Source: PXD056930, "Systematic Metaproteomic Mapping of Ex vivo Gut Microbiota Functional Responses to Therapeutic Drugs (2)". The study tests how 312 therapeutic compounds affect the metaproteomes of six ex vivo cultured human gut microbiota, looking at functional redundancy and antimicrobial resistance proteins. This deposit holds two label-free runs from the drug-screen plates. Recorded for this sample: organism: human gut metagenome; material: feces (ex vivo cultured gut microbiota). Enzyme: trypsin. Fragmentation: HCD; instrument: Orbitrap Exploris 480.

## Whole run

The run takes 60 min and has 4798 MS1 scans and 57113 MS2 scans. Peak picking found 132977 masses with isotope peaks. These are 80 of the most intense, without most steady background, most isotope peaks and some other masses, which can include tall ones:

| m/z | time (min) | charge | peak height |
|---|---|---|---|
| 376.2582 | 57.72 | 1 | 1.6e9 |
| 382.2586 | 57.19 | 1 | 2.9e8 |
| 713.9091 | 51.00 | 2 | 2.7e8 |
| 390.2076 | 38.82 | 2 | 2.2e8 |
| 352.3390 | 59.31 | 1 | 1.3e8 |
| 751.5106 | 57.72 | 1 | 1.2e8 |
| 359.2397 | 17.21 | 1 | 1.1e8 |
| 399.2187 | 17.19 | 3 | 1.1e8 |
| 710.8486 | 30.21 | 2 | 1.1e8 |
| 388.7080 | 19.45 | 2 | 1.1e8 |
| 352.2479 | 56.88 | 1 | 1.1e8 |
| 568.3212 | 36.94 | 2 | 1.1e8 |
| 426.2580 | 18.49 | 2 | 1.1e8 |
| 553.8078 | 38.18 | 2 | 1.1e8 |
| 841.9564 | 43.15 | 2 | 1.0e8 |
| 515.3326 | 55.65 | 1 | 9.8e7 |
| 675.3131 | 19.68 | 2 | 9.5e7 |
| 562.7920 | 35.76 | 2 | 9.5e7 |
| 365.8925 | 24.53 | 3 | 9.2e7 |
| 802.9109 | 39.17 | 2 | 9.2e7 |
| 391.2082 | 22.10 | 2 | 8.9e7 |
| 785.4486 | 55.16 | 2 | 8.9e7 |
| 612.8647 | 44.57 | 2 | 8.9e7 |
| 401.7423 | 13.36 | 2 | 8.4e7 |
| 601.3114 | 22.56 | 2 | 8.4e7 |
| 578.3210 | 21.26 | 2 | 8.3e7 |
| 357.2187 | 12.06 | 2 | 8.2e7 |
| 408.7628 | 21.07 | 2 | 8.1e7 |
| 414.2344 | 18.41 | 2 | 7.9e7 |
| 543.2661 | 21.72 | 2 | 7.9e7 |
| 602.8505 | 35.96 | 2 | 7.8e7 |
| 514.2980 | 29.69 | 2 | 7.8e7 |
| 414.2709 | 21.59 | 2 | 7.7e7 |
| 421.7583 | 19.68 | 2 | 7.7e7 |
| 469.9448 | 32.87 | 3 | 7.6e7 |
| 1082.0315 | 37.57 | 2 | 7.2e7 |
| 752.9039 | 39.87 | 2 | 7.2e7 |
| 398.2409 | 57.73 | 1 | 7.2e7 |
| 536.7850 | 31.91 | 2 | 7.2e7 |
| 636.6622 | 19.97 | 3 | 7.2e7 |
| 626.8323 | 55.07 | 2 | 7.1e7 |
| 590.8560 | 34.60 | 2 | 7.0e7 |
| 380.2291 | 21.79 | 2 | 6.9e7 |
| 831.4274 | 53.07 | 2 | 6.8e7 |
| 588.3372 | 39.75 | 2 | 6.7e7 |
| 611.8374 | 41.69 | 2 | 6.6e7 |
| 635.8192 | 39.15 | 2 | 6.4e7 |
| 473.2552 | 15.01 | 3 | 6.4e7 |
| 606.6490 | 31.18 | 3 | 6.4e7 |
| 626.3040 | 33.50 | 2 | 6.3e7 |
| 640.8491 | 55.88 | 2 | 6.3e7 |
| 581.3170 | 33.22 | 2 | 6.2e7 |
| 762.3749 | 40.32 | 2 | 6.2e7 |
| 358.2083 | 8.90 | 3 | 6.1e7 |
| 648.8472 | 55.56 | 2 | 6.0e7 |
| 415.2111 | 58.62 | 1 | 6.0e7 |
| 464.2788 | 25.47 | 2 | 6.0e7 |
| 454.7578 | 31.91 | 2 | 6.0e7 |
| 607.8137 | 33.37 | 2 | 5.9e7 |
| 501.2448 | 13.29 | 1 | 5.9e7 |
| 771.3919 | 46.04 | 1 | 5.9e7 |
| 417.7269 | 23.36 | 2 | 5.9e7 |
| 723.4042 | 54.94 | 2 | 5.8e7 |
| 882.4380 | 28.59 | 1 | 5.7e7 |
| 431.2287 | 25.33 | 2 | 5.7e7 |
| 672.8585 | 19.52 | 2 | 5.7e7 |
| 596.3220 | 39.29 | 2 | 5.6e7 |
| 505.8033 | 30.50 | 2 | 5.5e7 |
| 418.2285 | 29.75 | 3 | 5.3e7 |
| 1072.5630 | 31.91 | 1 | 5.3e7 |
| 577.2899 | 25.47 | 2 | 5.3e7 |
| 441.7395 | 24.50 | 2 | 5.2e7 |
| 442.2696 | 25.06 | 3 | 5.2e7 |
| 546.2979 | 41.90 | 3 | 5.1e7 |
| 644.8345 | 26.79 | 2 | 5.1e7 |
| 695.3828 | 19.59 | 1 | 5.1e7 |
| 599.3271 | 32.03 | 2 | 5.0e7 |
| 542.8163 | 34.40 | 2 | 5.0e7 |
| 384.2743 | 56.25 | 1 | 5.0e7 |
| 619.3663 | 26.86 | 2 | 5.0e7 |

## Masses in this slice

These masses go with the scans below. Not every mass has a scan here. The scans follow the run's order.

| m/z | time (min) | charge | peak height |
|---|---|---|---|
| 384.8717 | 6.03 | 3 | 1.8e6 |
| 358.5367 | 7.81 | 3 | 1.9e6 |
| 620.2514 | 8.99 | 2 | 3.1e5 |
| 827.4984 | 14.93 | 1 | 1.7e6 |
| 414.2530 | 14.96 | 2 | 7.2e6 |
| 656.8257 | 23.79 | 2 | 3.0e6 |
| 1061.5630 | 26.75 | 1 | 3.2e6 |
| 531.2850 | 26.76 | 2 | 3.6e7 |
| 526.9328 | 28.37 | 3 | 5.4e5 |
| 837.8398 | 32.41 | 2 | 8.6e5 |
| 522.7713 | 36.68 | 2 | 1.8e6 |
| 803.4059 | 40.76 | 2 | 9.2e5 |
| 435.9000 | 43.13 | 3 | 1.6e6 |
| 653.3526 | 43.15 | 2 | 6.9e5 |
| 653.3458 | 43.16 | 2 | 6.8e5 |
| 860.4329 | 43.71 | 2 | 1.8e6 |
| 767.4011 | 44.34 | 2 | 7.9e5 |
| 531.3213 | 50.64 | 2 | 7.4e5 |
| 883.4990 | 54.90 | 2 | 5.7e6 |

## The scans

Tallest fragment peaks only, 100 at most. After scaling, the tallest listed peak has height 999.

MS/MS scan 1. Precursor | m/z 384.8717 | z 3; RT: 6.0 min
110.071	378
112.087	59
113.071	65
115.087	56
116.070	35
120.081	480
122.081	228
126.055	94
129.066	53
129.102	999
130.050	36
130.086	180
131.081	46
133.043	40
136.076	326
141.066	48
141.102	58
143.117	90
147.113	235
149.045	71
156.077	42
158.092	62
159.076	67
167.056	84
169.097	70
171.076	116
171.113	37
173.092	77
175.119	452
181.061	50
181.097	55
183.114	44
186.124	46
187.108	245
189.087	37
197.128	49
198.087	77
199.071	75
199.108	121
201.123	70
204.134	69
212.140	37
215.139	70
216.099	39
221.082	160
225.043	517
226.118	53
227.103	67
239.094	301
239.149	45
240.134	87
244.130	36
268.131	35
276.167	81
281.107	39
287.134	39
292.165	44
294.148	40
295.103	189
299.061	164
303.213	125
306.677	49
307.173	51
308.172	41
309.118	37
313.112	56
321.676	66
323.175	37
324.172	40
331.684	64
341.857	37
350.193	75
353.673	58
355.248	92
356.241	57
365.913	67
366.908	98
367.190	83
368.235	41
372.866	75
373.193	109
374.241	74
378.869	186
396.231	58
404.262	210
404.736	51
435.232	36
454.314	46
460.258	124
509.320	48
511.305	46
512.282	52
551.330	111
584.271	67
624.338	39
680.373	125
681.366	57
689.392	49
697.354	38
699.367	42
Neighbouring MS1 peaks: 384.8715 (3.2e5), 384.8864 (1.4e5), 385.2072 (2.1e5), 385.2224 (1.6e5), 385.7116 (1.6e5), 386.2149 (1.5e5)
Ion assignments: 175.119 y1, 303.213 y2, 404.262 y3, 551.330 y4, 276.167 y4++, 680.373 y5, 404.736 y6++, 512.282 y8++, 341.857 y8+++, 158.092 y1-NH3, 331.684 y5-H2O++, 460.258 y7-NH3++, 199.071 b2-H2O, 584.271 b5-H2O, 189.087 a2, 378.869 p-H2O+++, 112.087 imm(R-NH3), 120.081 imm(F)
Putative peptide: ESQKEFTKR, probability 99%

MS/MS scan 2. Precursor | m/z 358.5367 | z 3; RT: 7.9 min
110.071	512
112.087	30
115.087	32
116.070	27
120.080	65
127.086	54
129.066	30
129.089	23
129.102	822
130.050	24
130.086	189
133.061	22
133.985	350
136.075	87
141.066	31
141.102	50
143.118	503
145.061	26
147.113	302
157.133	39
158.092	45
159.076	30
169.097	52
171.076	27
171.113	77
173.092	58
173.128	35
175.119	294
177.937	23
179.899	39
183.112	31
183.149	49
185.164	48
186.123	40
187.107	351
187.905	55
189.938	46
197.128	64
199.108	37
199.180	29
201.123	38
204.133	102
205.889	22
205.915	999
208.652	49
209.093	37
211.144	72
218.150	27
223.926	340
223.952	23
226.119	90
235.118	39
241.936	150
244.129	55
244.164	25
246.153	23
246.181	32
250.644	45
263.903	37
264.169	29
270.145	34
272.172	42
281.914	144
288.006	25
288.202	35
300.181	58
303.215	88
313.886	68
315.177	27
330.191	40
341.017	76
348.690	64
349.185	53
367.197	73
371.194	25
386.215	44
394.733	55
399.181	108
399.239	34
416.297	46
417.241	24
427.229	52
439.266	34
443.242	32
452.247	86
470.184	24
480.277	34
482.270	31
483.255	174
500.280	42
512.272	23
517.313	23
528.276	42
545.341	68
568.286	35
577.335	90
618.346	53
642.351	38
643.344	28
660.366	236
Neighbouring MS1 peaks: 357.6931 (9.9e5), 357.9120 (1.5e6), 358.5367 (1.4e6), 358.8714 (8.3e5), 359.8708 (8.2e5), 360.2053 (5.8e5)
Ion assignments: 175.119 y1, 303.215 y2, 416.297 y3, 208.652 y3++, 545.341 y4, 660.366 y5, 394.733 y6++, 452.247 y7++, 171.113 b2, 158.092 y1-NH3, 264.169 y4-H2O++, 642.351 y5-H2O, 643.344 y5-NH3, 443.242 y7-H2O++, 500.280 y8-NH3++, 199.108 b4-NH3++, 143.118 a2, 112.087 imm(R-NH3)
Putative peptide: GIDKN[Deamidated]EIKR, probability 99%

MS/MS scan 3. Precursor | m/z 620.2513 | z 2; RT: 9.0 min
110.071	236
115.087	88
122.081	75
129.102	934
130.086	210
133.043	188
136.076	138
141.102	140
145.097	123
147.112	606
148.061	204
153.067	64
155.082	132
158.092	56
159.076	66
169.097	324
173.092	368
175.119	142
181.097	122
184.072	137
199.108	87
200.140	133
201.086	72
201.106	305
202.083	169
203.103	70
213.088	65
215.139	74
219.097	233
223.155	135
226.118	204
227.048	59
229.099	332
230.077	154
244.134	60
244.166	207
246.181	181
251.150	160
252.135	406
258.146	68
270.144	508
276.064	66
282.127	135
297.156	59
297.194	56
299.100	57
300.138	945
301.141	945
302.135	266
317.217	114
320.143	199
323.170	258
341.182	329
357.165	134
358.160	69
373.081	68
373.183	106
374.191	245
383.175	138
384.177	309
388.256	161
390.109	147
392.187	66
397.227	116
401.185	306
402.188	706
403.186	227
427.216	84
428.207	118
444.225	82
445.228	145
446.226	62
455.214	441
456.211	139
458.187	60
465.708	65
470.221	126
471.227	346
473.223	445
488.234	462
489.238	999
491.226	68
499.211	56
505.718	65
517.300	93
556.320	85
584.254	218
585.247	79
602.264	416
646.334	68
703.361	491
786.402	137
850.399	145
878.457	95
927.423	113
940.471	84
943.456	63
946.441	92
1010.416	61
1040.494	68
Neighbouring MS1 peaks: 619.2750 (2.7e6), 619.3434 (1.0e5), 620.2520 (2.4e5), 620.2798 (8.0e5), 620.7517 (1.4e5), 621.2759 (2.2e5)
Ion assignments: 147.112 y1, 246.181 y2, 317.217 y3, 388.256 y4, 517.300 y5, 646.334 y6, 703.361 y7, 850.399 y8, 1010.416 y9, 505.718 y9++, 230.077 b2, 390.109 b3, 129.102 y1-H2O, 130.086 y1-NH3, 786.402 y8-CH4SO, 373.081 b3-NH3, 202.083 a2, 133.043 imm(C(cam))
Putative peptide: NDC[Carbamidomethyl]M[Oxidation]GEEAAVK, probability 90%

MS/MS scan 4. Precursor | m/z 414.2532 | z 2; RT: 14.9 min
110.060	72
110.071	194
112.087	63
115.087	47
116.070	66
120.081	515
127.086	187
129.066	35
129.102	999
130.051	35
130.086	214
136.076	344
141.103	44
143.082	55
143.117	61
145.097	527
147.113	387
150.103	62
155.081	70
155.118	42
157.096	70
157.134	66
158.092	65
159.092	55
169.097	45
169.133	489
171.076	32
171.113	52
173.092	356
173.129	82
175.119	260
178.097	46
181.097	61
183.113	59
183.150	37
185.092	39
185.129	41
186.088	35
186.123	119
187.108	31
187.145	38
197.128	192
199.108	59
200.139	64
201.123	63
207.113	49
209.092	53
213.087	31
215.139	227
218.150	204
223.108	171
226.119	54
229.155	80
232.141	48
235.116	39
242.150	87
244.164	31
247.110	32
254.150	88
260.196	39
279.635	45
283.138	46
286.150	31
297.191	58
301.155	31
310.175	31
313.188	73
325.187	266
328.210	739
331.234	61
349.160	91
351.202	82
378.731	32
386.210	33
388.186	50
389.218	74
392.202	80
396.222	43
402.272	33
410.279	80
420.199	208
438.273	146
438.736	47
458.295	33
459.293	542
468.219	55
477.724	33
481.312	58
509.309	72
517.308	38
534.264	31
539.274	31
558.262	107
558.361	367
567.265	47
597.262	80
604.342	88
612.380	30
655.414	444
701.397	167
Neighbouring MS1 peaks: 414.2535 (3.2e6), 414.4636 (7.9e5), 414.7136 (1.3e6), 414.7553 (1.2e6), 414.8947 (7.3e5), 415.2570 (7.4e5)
Ion assignments: 147.113 y1, 218.150 y2, 331.234 y3, 402.272 y4, 459.293 y5, 558.361 y6, 655.414 y7, 328.210 y7++, 378.731 y8++, 173.092 b2, 129.102 y1-H2O, 130.086 y1-NH3, 200.139 y2-H2O, 201.123 y2-NH3, 155.081 b2-H2O, 351.202 b4-H2O, 145.097 a2, 242.150 a3, 254.150 internal-PVG, 313.188 internal-GAIA, 325.187 internal-PVGA, 438.273 internal-PVGAI, 509.309 internal-PVGAIA
Putative peptide: ATPVGAIAK, probability 99%

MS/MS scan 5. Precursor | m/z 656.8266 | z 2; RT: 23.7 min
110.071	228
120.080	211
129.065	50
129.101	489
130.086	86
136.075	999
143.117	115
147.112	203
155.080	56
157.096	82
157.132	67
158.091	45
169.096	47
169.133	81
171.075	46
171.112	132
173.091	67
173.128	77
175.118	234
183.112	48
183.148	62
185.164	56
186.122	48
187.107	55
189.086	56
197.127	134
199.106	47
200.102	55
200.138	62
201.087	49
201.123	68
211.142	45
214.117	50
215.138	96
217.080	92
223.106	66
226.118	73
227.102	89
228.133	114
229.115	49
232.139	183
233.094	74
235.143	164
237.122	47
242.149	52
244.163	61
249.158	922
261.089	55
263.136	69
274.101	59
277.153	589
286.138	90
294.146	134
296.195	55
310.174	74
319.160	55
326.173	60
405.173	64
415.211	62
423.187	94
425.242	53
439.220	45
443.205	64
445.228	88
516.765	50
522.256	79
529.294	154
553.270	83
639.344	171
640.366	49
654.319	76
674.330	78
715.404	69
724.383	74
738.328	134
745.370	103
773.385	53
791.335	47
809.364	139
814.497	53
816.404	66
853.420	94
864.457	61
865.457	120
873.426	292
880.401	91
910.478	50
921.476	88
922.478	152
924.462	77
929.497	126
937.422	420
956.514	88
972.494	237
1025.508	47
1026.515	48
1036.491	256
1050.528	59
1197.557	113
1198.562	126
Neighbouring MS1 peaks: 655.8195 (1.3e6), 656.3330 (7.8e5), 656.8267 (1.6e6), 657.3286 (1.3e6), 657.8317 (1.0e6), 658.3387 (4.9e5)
Ion assignments: 147.112 y1, 294.146 y2, 423.187 y3, 522.256 y4, 738.328 y6, 809.364 y7, 880.401 y8, 937.422 y9, 1036.491 y10, 277.153 b2, 129.101 y1-H2O, 130.086 y1-NH3, 405.173 y3-H2O, 674.330 y6-CH4SO, 745.370 y7-CH4SO, 816.404 y8-CH4SO, 873.426 y9-CH4SO, 972.494 y10-CH4SO, 249.158 a2, 200.102 internal-GAA, 228.133 internal-VGA, 136.075 imm(Y)
Putative peptide: LYVGAASEVEM[Oxidation]K, probability 99%

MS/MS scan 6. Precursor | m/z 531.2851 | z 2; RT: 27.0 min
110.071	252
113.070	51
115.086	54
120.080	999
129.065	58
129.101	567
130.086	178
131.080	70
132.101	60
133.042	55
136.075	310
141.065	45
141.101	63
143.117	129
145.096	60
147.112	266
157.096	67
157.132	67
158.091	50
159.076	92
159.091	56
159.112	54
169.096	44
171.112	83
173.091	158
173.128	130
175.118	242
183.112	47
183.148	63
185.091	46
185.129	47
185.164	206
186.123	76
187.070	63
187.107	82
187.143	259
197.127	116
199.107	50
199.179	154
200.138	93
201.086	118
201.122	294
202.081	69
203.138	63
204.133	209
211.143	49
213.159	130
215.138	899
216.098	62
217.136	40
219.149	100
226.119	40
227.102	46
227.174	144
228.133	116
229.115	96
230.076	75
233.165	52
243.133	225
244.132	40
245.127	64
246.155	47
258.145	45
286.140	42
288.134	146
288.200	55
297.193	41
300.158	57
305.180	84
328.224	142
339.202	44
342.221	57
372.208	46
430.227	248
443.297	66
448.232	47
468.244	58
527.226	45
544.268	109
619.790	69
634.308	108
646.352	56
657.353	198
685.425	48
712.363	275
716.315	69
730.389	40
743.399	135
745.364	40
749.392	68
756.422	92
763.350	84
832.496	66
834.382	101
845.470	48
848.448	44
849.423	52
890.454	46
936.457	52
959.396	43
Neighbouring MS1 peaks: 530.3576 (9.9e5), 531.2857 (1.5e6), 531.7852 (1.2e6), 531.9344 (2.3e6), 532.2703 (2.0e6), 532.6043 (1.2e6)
Ion assignments: 147.112 y1, 204.133 y2, 430.227 y4, 544.268 y5, 657.353 y6, 756.422 y7, 159.076 b2, 129.101 y1-H2O, 130.086 y1-NH3, 186.123 y2-H2O, 187.107 y2-NH3, 141.065 b2-H2O, 288.134 b3-H2O, 712.363 b7-NH3, 131.080 a2, 120.080 imm(F)
Putative peptide: GTFVINPEGK, probability 99%

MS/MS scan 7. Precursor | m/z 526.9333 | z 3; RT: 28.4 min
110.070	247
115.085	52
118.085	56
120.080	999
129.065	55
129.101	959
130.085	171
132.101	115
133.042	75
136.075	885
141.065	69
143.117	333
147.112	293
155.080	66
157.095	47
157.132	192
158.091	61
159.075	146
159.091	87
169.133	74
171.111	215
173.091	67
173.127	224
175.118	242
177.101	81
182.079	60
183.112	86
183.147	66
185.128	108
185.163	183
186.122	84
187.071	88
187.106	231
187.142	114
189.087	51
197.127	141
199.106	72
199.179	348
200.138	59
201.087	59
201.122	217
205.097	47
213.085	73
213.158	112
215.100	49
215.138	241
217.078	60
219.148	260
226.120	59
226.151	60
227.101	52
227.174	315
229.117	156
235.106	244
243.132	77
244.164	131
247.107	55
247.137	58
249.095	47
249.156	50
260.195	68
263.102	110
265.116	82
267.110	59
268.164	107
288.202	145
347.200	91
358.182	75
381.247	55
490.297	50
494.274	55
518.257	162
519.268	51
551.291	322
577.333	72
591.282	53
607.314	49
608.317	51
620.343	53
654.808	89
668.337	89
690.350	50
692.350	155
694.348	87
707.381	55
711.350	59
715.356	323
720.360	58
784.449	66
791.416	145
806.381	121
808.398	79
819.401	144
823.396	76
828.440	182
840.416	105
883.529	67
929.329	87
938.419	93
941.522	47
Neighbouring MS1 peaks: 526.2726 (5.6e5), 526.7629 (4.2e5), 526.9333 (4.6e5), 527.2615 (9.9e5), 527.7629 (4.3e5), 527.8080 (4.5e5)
Ion assignments: no assignments
Putative peptide: unknown

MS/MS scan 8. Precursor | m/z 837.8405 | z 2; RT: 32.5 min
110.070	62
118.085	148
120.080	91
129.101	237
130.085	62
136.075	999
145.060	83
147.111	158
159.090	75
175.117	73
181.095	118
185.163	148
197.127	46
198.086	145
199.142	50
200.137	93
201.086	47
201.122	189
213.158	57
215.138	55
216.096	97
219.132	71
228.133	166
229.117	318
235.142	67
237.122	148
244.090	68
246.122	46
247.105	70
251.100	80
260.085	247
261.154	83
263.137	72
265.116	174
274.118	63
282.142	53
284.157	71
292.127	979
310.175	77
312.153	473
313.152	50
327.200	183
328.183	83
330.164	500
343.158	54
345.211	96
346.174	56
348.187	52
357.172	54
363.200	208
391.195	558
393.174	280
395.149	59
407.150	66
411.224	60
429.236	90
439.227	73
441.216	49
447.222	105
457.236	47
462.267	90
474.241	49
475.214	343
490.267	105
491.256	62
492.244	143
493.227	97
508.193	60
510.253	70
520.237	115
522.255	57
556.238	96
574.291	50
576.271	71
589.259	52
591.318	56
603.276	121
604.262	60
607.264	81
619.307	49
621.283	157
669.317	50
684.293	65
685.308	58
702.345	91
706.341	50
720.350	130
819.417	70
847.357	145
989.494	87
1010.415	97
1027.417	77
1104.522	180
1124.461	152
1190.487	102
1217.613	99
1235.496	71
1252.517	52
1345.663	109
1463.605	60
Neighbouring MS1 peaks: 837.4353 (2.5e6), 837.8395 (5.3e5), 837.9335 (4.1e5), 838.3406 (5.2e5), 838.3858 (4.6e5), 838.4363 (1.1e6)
Ion assignments: 147.111 y1, 310.175 y2, 441.216 y3, 556.238 y4, 684.293 y5, 847.357 y6, 1010.415 y7, 1124.461 y8, 1252.517 y9, 145.060 b2, 260.085 b3, 129.101 y1-H2O, 130.085 y1-NH3, 1235.496 y9-NH3, 136.075 imm(Y)
Putative peptide: SGDYQNYYQDMYK, probability 99%

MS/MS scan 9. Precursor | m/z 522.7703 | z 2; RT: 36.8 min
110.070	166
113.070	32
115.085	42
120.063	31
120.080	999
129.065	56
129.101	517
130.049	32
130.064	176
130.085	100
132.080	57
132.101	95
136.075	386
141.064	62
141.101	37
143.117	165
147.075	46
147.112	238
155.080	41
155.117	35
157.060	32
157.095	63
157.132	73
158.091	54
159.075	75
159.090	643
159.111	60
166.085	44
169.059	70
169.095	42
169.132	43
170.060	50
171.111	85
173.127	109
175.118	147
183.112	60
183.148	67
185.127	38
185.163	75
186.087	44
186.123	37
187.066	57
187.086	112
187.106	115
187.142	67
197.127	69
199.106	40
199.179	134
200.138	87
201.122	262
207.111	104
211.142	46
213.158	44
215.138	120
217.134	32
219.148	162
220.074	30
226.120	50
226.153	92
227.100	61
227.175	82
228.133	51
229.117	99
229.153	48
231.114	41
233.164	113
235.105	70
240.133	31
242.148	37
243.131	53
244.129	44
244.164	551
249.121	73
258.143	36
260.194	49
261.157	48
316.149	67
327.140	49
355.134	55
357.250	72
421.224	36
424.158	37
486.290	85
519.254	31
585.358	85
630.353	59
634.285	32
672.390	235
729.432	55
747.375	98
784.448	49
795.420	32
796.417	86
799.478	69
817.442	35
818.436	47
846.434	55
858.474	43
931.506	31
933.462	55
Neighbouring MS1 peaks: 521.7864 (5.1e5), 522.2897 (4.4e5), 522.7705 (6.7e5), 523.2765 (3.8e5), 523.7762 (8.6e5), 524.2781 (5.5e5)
Ion assignments: 147.112 y1, 244.164 y2, 357.250 y3, 486.290 y4, 585.358 y5, 672.390 y6, 858.474 y7, 129.101 y1-H2O, 130.085 y1-NH3, 226.153 y2-H2O, 421.224 y7-NH3++, 169.059 b2-H2O, 355.134 b3-H2O, 159.075 a2, 316.149 internal-SVE, 159.090 imm(W)
Putative peptide: EGWSVELPK, probability 99%

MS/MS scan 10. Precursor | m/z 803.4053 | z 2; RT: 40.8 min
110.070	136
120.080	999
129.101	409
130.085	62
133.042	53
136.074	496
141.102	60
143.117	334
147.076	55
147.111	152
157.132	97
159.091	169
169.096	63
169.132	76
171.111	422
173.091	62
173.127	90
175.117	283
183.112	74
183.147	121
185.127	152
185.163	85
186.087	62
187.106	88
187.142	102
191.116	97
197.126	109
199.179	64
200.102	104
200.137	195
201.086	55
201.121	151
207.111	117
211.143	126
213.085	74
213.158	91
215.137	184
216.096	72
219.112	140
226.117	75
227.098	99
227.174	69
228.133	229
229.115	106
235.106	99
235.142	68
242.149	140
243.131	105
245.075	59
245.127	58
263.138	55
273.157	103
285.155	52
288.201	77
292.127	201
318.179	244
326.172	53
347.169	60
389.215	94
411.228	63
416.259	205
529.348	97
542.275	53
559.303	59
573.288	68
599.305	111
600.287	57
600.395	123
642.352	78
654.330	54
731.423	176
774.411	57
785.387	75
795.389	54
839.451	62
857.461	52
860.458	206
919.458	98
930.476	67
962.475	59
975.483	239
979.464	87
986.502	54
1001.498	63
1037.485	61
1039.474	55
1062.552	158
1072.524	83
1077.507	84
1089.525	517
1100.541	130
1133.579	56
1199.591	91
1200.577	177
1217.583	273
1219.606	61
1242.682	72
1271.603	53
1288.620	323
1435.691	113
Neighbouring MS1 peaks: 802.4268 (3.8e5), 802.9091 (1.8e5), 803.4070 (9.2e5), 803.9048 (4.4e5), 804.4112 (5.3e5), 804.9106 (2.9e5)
Ion assignments: 175.117 y1, 288.201 y2, 416.259 y4, 731.423 y7, 860.458 y8, 975.483 y9, 1089.525 y10, 1217.583 y11, 1288.620 y12, 1435.691 y13, 171.111 b2, 318.179 b3, 389.215 b4, 600.287 y11-H2O++, 1271.603 y12-NH3, 143.117 a2, 242.149 internal-ALG, 347.169 internal-FAQ, 120.080 imm(F)
Putative peptide: AVFAQNDEMALGALR, probability 99%

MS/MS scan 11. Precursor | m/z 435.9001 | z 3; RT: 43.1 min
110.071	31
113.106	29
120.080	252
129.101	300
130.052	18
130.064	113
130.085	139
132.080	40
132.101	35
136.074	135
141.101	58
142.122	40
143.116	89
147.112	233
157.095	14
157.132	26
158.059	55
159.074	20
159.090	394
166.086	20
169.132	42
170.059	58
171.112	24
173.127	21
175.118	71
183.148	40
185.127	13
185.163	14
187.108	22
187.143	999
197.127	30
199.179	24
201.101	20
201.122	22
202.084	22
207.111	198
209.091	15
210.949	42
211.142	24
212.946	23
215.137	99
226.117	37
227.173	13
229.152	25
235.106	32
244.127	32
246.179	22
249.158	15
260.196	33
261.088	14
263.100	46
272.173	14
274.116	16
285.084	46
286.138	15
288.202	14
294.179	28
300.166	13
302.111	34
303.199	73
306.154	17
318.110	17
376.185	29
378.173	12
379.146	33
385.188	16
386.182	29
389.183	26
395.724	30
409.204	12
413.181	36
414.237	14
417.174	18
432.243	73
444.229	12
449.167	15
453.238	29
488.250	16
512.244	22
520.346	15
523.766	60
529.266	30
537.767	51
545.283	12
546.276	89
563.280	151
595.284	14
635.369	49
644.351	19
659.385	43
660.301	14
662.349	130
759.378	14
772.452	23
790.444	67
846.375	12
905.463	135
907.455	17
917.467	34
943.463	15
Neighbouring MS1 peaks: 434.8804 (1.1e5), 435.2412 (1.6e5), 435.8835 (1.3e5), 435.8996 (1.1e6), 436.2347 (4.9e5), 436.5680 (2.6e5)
Ion assignments: 147.112 y1, 246.179 y2, 303.199 y3, 432.243 y4, 563.280 y5, 662.349 y6, 790.444 y7, 395.724 y7++, 905.463 y8, 453.238 y8++, 546.276 y9++, 215.137 b2, 129.101 y1-H2O, 130.085 y1-NH3, 229.152 y2-NH3, 444.229 y8-H2O++, 537.767 y9-NH3++, 197.127 b2-H2O, 187.143 a2, 157.095 internal-GV, 244.127 internal-DK, 261.088 internal-ME, 272.173 internal-LW-CO, 274.116 internal-WD-CO, 286.138 internal-EGV, 300.166 internal-LW, 302.111 internal-WD, 318.110 internal-MEG, 417.174 internal-VMEG, 488.250 internal-KVME, 159.090 imm(W)
Putative peptide: TLWDKVMEGVK, probability 99%

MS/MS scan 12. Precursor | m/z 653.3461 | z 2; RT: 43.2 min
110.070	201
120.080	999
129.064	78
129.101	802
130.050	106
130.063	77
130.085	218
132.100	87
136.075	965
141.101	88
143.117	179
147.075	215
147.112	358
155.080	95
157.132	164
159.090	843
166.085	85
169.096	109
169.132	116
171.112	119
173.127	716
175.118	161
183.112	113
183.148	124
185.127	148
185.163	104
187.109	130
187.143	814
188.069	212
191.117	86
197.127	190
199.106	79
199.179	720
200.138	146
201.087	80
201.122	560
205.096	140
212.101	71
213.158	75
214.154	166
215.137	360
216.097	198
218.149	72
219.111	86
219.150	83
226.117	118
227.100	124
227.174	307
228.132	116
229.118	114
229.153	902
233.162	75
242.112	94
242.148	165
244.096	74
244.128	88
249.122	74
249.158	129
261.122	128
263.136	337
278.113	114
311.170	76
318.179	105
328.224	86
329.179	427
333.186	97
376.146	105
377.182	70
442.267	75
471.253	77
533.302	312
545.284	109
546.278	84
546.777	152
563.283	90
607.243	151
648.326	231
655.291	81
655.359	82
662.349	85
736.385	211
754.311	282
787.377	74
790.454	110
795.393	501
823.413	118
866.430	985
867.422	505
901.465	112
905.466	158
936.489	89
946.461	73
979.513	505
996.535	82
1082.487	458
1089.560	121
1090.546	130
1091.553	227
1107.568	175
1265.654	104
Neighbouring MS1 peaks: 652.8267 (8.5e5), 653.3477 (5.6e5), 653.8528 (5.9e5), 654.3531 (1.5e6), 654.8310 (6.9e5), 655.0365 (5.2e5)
Same neutral mass as scan 11, in a different charge state and at about the same time. Recurring here: scan 11's b2, y1, y5, y6, y7, y8 and y9++.
Ion assignments: 147.112 y1, 563.283 y5, 662.349 y6, 790.454 y7, 905.466 y8, 1091.553 y9, 546.278 y9++, 215.137 b2, 129.101 y1-H2O, 130.085 y1-NH3, 229.153 y2-NH3, 197.127 b2-H2O, 187.143 a2, 159.090 imm(W)
Putative peptide: TLWDKVMEGVK, probability 99%

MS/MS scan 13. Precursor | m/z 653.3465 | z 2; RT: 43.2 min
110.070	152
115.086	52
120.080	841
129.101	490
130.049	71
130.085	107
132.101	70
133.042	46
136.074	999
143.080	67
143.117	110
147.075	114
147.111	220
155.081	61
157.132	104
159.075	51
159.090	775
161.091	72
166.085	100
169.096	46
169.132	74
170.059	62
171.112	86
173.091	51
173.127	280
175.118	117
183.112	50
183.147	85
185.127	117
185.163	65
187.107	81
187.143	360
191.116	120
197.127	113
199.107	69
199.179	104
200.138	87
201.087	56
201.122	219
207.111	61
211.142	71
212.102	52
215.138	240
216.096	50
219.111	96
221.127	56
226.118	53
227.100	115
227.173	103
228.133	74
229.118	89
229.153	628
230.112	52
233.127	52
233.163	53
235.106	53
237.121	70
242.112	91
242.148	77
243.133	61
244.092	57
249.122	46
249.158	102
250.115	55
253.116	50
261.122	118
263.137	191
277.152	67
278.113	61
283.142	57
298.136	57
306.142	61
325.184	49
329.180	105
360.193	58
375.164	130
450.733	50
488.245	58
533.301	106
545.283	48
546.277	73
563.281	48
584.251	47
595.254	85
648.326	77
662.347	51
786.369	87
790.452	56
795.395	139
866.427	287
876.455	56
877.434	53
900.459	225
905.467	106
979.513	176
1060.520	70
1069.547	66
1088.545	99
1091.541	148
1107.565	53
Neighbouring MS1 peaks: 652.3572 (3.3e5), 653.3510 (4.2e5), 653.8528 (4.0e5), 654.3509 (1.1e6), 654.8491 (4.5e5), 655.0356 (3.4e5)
Same neutral mass as scan 11, at another charge and at about the same time. Shared peaks include scan 11's b2, y1, y5, y6, y8 and y9++.
Ion assignments: 147.111 y1, 563.281 y5, 662.347 y6, 905.467 y8, 1091.541 y9, 546.277 y9++, 215.138 b2, 129.101 y1-H2O, 130.085 y1-NH3, 229.153 y2-NH3, 197.127 b2-H2O, 187.143 a2, 159.090 imm(W)
Putative peptide: TLWDKVMEGVK, probability 99%

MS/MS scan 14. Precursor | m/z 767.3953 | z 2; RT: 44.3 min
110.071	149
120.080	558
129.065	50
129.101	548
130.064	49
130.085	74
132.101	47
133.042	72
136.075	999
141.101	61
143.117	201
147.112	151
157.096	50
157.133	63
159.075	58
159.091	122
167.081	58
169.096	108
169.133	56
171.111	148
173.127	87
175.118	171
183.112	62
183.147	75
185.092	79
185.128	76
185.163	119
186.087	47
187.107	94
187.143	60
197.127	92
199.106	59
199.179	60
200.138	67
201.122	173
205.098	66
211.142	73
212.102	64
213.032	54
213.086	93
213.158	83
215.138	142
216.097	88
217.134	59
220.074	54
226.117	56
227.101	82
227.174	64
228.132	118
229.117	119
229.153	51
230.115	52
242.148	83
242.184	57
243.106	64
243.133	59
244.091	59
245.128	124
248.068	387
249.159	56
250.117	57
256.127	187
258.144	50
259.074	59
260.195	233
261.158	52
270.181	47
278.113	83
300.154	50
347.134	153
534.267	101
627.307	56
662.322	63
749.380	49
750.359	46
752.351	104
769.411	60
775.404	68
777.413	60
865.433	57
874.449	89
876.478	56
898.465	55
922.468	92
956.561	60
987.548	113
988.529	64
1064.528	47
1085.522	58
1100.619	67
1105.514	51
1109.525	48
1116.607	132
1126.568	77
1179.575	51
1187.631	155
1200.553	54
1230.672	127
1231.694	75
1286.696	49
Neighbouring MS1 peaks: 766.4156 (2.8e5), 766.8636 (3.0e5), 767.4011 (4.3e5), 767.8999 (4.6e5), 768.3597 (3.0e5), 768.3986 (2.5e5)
Ion assignments: 132.101 y1, 260.195 y2, 956.561 y9, 1116.607 y10, 1187.631 y11, 1286.696 y12, 248.068 b2, 347.134 b3, 242.184 y2-H2O, 220.074 a2, 133.042 imm(C(cam))
Putative peptide: SC[Carbamidomethyl]VAC[Carbamidomethyl]GNDIALIKL, probability 80% / something else, probability 20%

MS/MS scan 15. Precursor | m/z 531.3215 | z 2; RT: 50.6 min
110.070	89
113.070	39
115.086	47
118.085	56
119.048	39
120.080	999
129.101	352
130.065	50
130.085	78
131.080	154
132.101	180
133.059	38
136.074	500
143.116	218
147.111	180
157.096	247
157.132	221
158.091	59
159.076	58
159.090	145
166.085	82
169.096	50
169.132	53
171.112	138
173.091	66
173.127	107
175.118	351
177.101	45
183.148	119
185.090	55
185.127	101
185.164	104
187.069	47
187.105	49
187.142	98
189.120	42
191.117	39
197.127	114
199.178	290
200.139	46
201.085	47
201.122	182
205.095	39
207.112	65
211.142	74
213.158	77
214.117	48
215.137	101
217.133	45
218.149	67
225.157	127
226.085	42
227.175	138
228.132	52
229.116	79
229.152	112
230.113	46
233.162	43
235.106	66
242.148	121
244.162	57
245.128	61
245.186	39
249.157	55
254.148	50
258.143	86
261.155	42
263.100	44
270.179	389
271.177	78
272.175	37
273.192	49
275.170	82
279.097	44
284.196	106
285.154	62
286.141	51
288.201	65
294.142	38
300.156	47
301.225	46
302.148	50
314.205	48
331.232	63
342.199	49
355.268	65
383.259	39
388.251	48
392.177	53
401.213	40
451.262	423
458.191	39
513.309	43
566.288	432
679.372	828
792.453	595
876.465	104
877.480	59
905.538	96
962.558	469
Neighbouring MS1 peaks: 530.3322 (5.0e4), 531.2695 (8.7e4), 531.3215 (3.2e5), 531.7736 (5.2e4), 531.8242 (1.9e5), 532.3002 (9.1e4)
Ion assignments: 175.118 y1, 288.201 y2, 451.262 y3, 566.288 y4, 679.372 y5, 792.453 y6, 905.538 y7, 962.558 y8, 157.096 b2, 270.179 b3, 383.259 b4, 158.091 y1-NH3, 271.177 y2-NH3, 129.101 a2, 355.268 a4, 284.196 internal-GLL, 342.199 internal-LID, 392.177 internal-IDY, 136.074 imm(Y)
Putative peptide: VGLLIDYLR, probability 99%

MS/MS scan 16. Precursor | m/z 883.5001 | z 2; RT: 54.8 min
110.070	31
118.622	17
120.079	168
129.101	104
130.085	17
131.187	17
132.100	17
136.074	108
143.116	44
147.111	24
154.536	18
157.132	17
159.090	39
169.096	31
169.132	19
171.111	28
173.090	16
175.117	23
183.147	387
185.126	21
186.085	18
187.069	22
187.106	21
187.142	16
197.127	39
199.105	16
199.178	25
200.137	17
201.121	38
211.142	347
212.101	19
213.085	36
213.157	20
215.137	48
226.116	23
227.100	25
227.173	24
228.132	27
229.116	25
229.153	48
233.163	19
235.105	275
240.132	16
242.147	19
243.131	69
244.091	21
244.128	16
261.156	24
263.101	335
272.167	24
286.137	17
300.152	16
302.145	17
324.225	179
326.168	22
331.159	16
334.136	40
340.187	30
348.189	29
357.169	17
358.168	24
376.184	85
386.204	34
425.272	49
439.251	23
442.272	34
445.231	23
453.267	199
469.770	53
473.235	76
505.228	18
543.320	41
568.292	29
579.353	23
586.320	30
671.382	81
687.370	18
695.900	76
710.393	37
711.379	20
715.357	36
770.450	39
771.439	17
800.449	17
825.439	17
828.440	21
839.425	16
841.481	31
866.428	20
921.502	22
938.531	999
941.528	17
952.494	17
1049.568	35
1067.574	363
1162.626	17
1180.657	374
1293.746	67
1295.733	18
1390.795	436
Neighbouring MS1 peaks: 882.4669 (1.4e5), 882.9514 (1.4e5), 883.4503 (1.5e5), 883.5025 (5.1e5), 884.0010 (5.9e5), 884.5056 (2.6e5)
Ion assignments: 132.100 y1, 229.153 y2, 442.272 y4, 543.320 y5, 671.382 y6, 770.450 y7, 841.481 y8, 938.531 y9, 469.770 y9++, 1067.574 y10, 1180.657 y11, 1293.746 y12, 1390.795 y13, 695.900 y13++, 263.101 b2, 376.184 b3, 473.235 b4, 586.320 b5, 828.440 b7, 211.142 y2-H2O, 921.502 y9-NH3, 1049.568 y10-H2O, 358.168 b3-H2O, 235.105 a2, 348.189 a3, 800.449 a7, 143.116 internal-AV-CO, 169.096 internal-PA, 171.111 internal-AV, 199.105 internal-EP-CO, 199.178 internal-IL-CO, 200.137 internal-VQ-CO, 215.137 internal-LE-CO, 227.100 internal-EP, 227.173 internal-IL, 228.132 internal-VQ, 233.163 internal-FL-CO, 243.131 internal-LE, 261.156 internal-FL, 324.225 internal-LPI, 453.267 internal-PILE, 120.079 imm(F)
Putative peptide: DFLPILEPAVQTGRPL, probability 99%

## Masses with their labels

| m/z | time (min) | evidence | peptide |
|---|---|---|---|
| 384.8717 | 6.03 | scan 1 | ESQKEFTKR |
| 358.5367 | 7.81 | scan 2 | GIDKN[Deamidated]EIKR |
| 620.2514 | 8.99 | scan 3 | NDC[Carbamidomethyl]M[Oxidation]GEEAAVK |
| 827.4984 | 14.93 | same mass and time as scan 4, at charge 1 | ATPVGAIAK |
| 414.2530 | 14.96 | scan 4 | ATPVGAIAK |
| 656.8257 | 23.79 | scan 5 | LYVGAASEVEM[Oxidation]K |
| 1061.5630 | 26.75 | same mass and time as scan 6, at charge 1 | GTFVINPEGK |
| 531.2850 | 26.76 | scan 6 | GTFVINPEGK |
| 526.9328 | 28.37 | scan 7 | unassigned |
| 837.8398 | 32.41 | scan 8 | SGDYQNYYQDMYK |
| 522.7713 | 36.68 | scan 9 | EGWSVELPK |
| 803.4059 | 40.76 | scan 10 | AVFAQNDEMALGALR |
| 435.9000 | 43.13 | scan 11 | TLWDKVMEGVK |
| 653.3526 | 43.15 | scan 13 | TLWDKVMEGVK |
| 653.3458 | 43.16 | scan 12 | TLWDKVMEGVK |
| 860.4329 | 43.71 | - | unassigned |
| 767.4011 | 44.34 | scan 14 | SC[Carbamidomethyl]VAC[Carbamidomethyl]GNDIALIKL (uncertain) |
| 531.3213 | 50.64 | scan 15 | VGLLIDYLR |
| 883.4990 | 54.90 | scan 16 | DFLPILEPAVQTGRPL |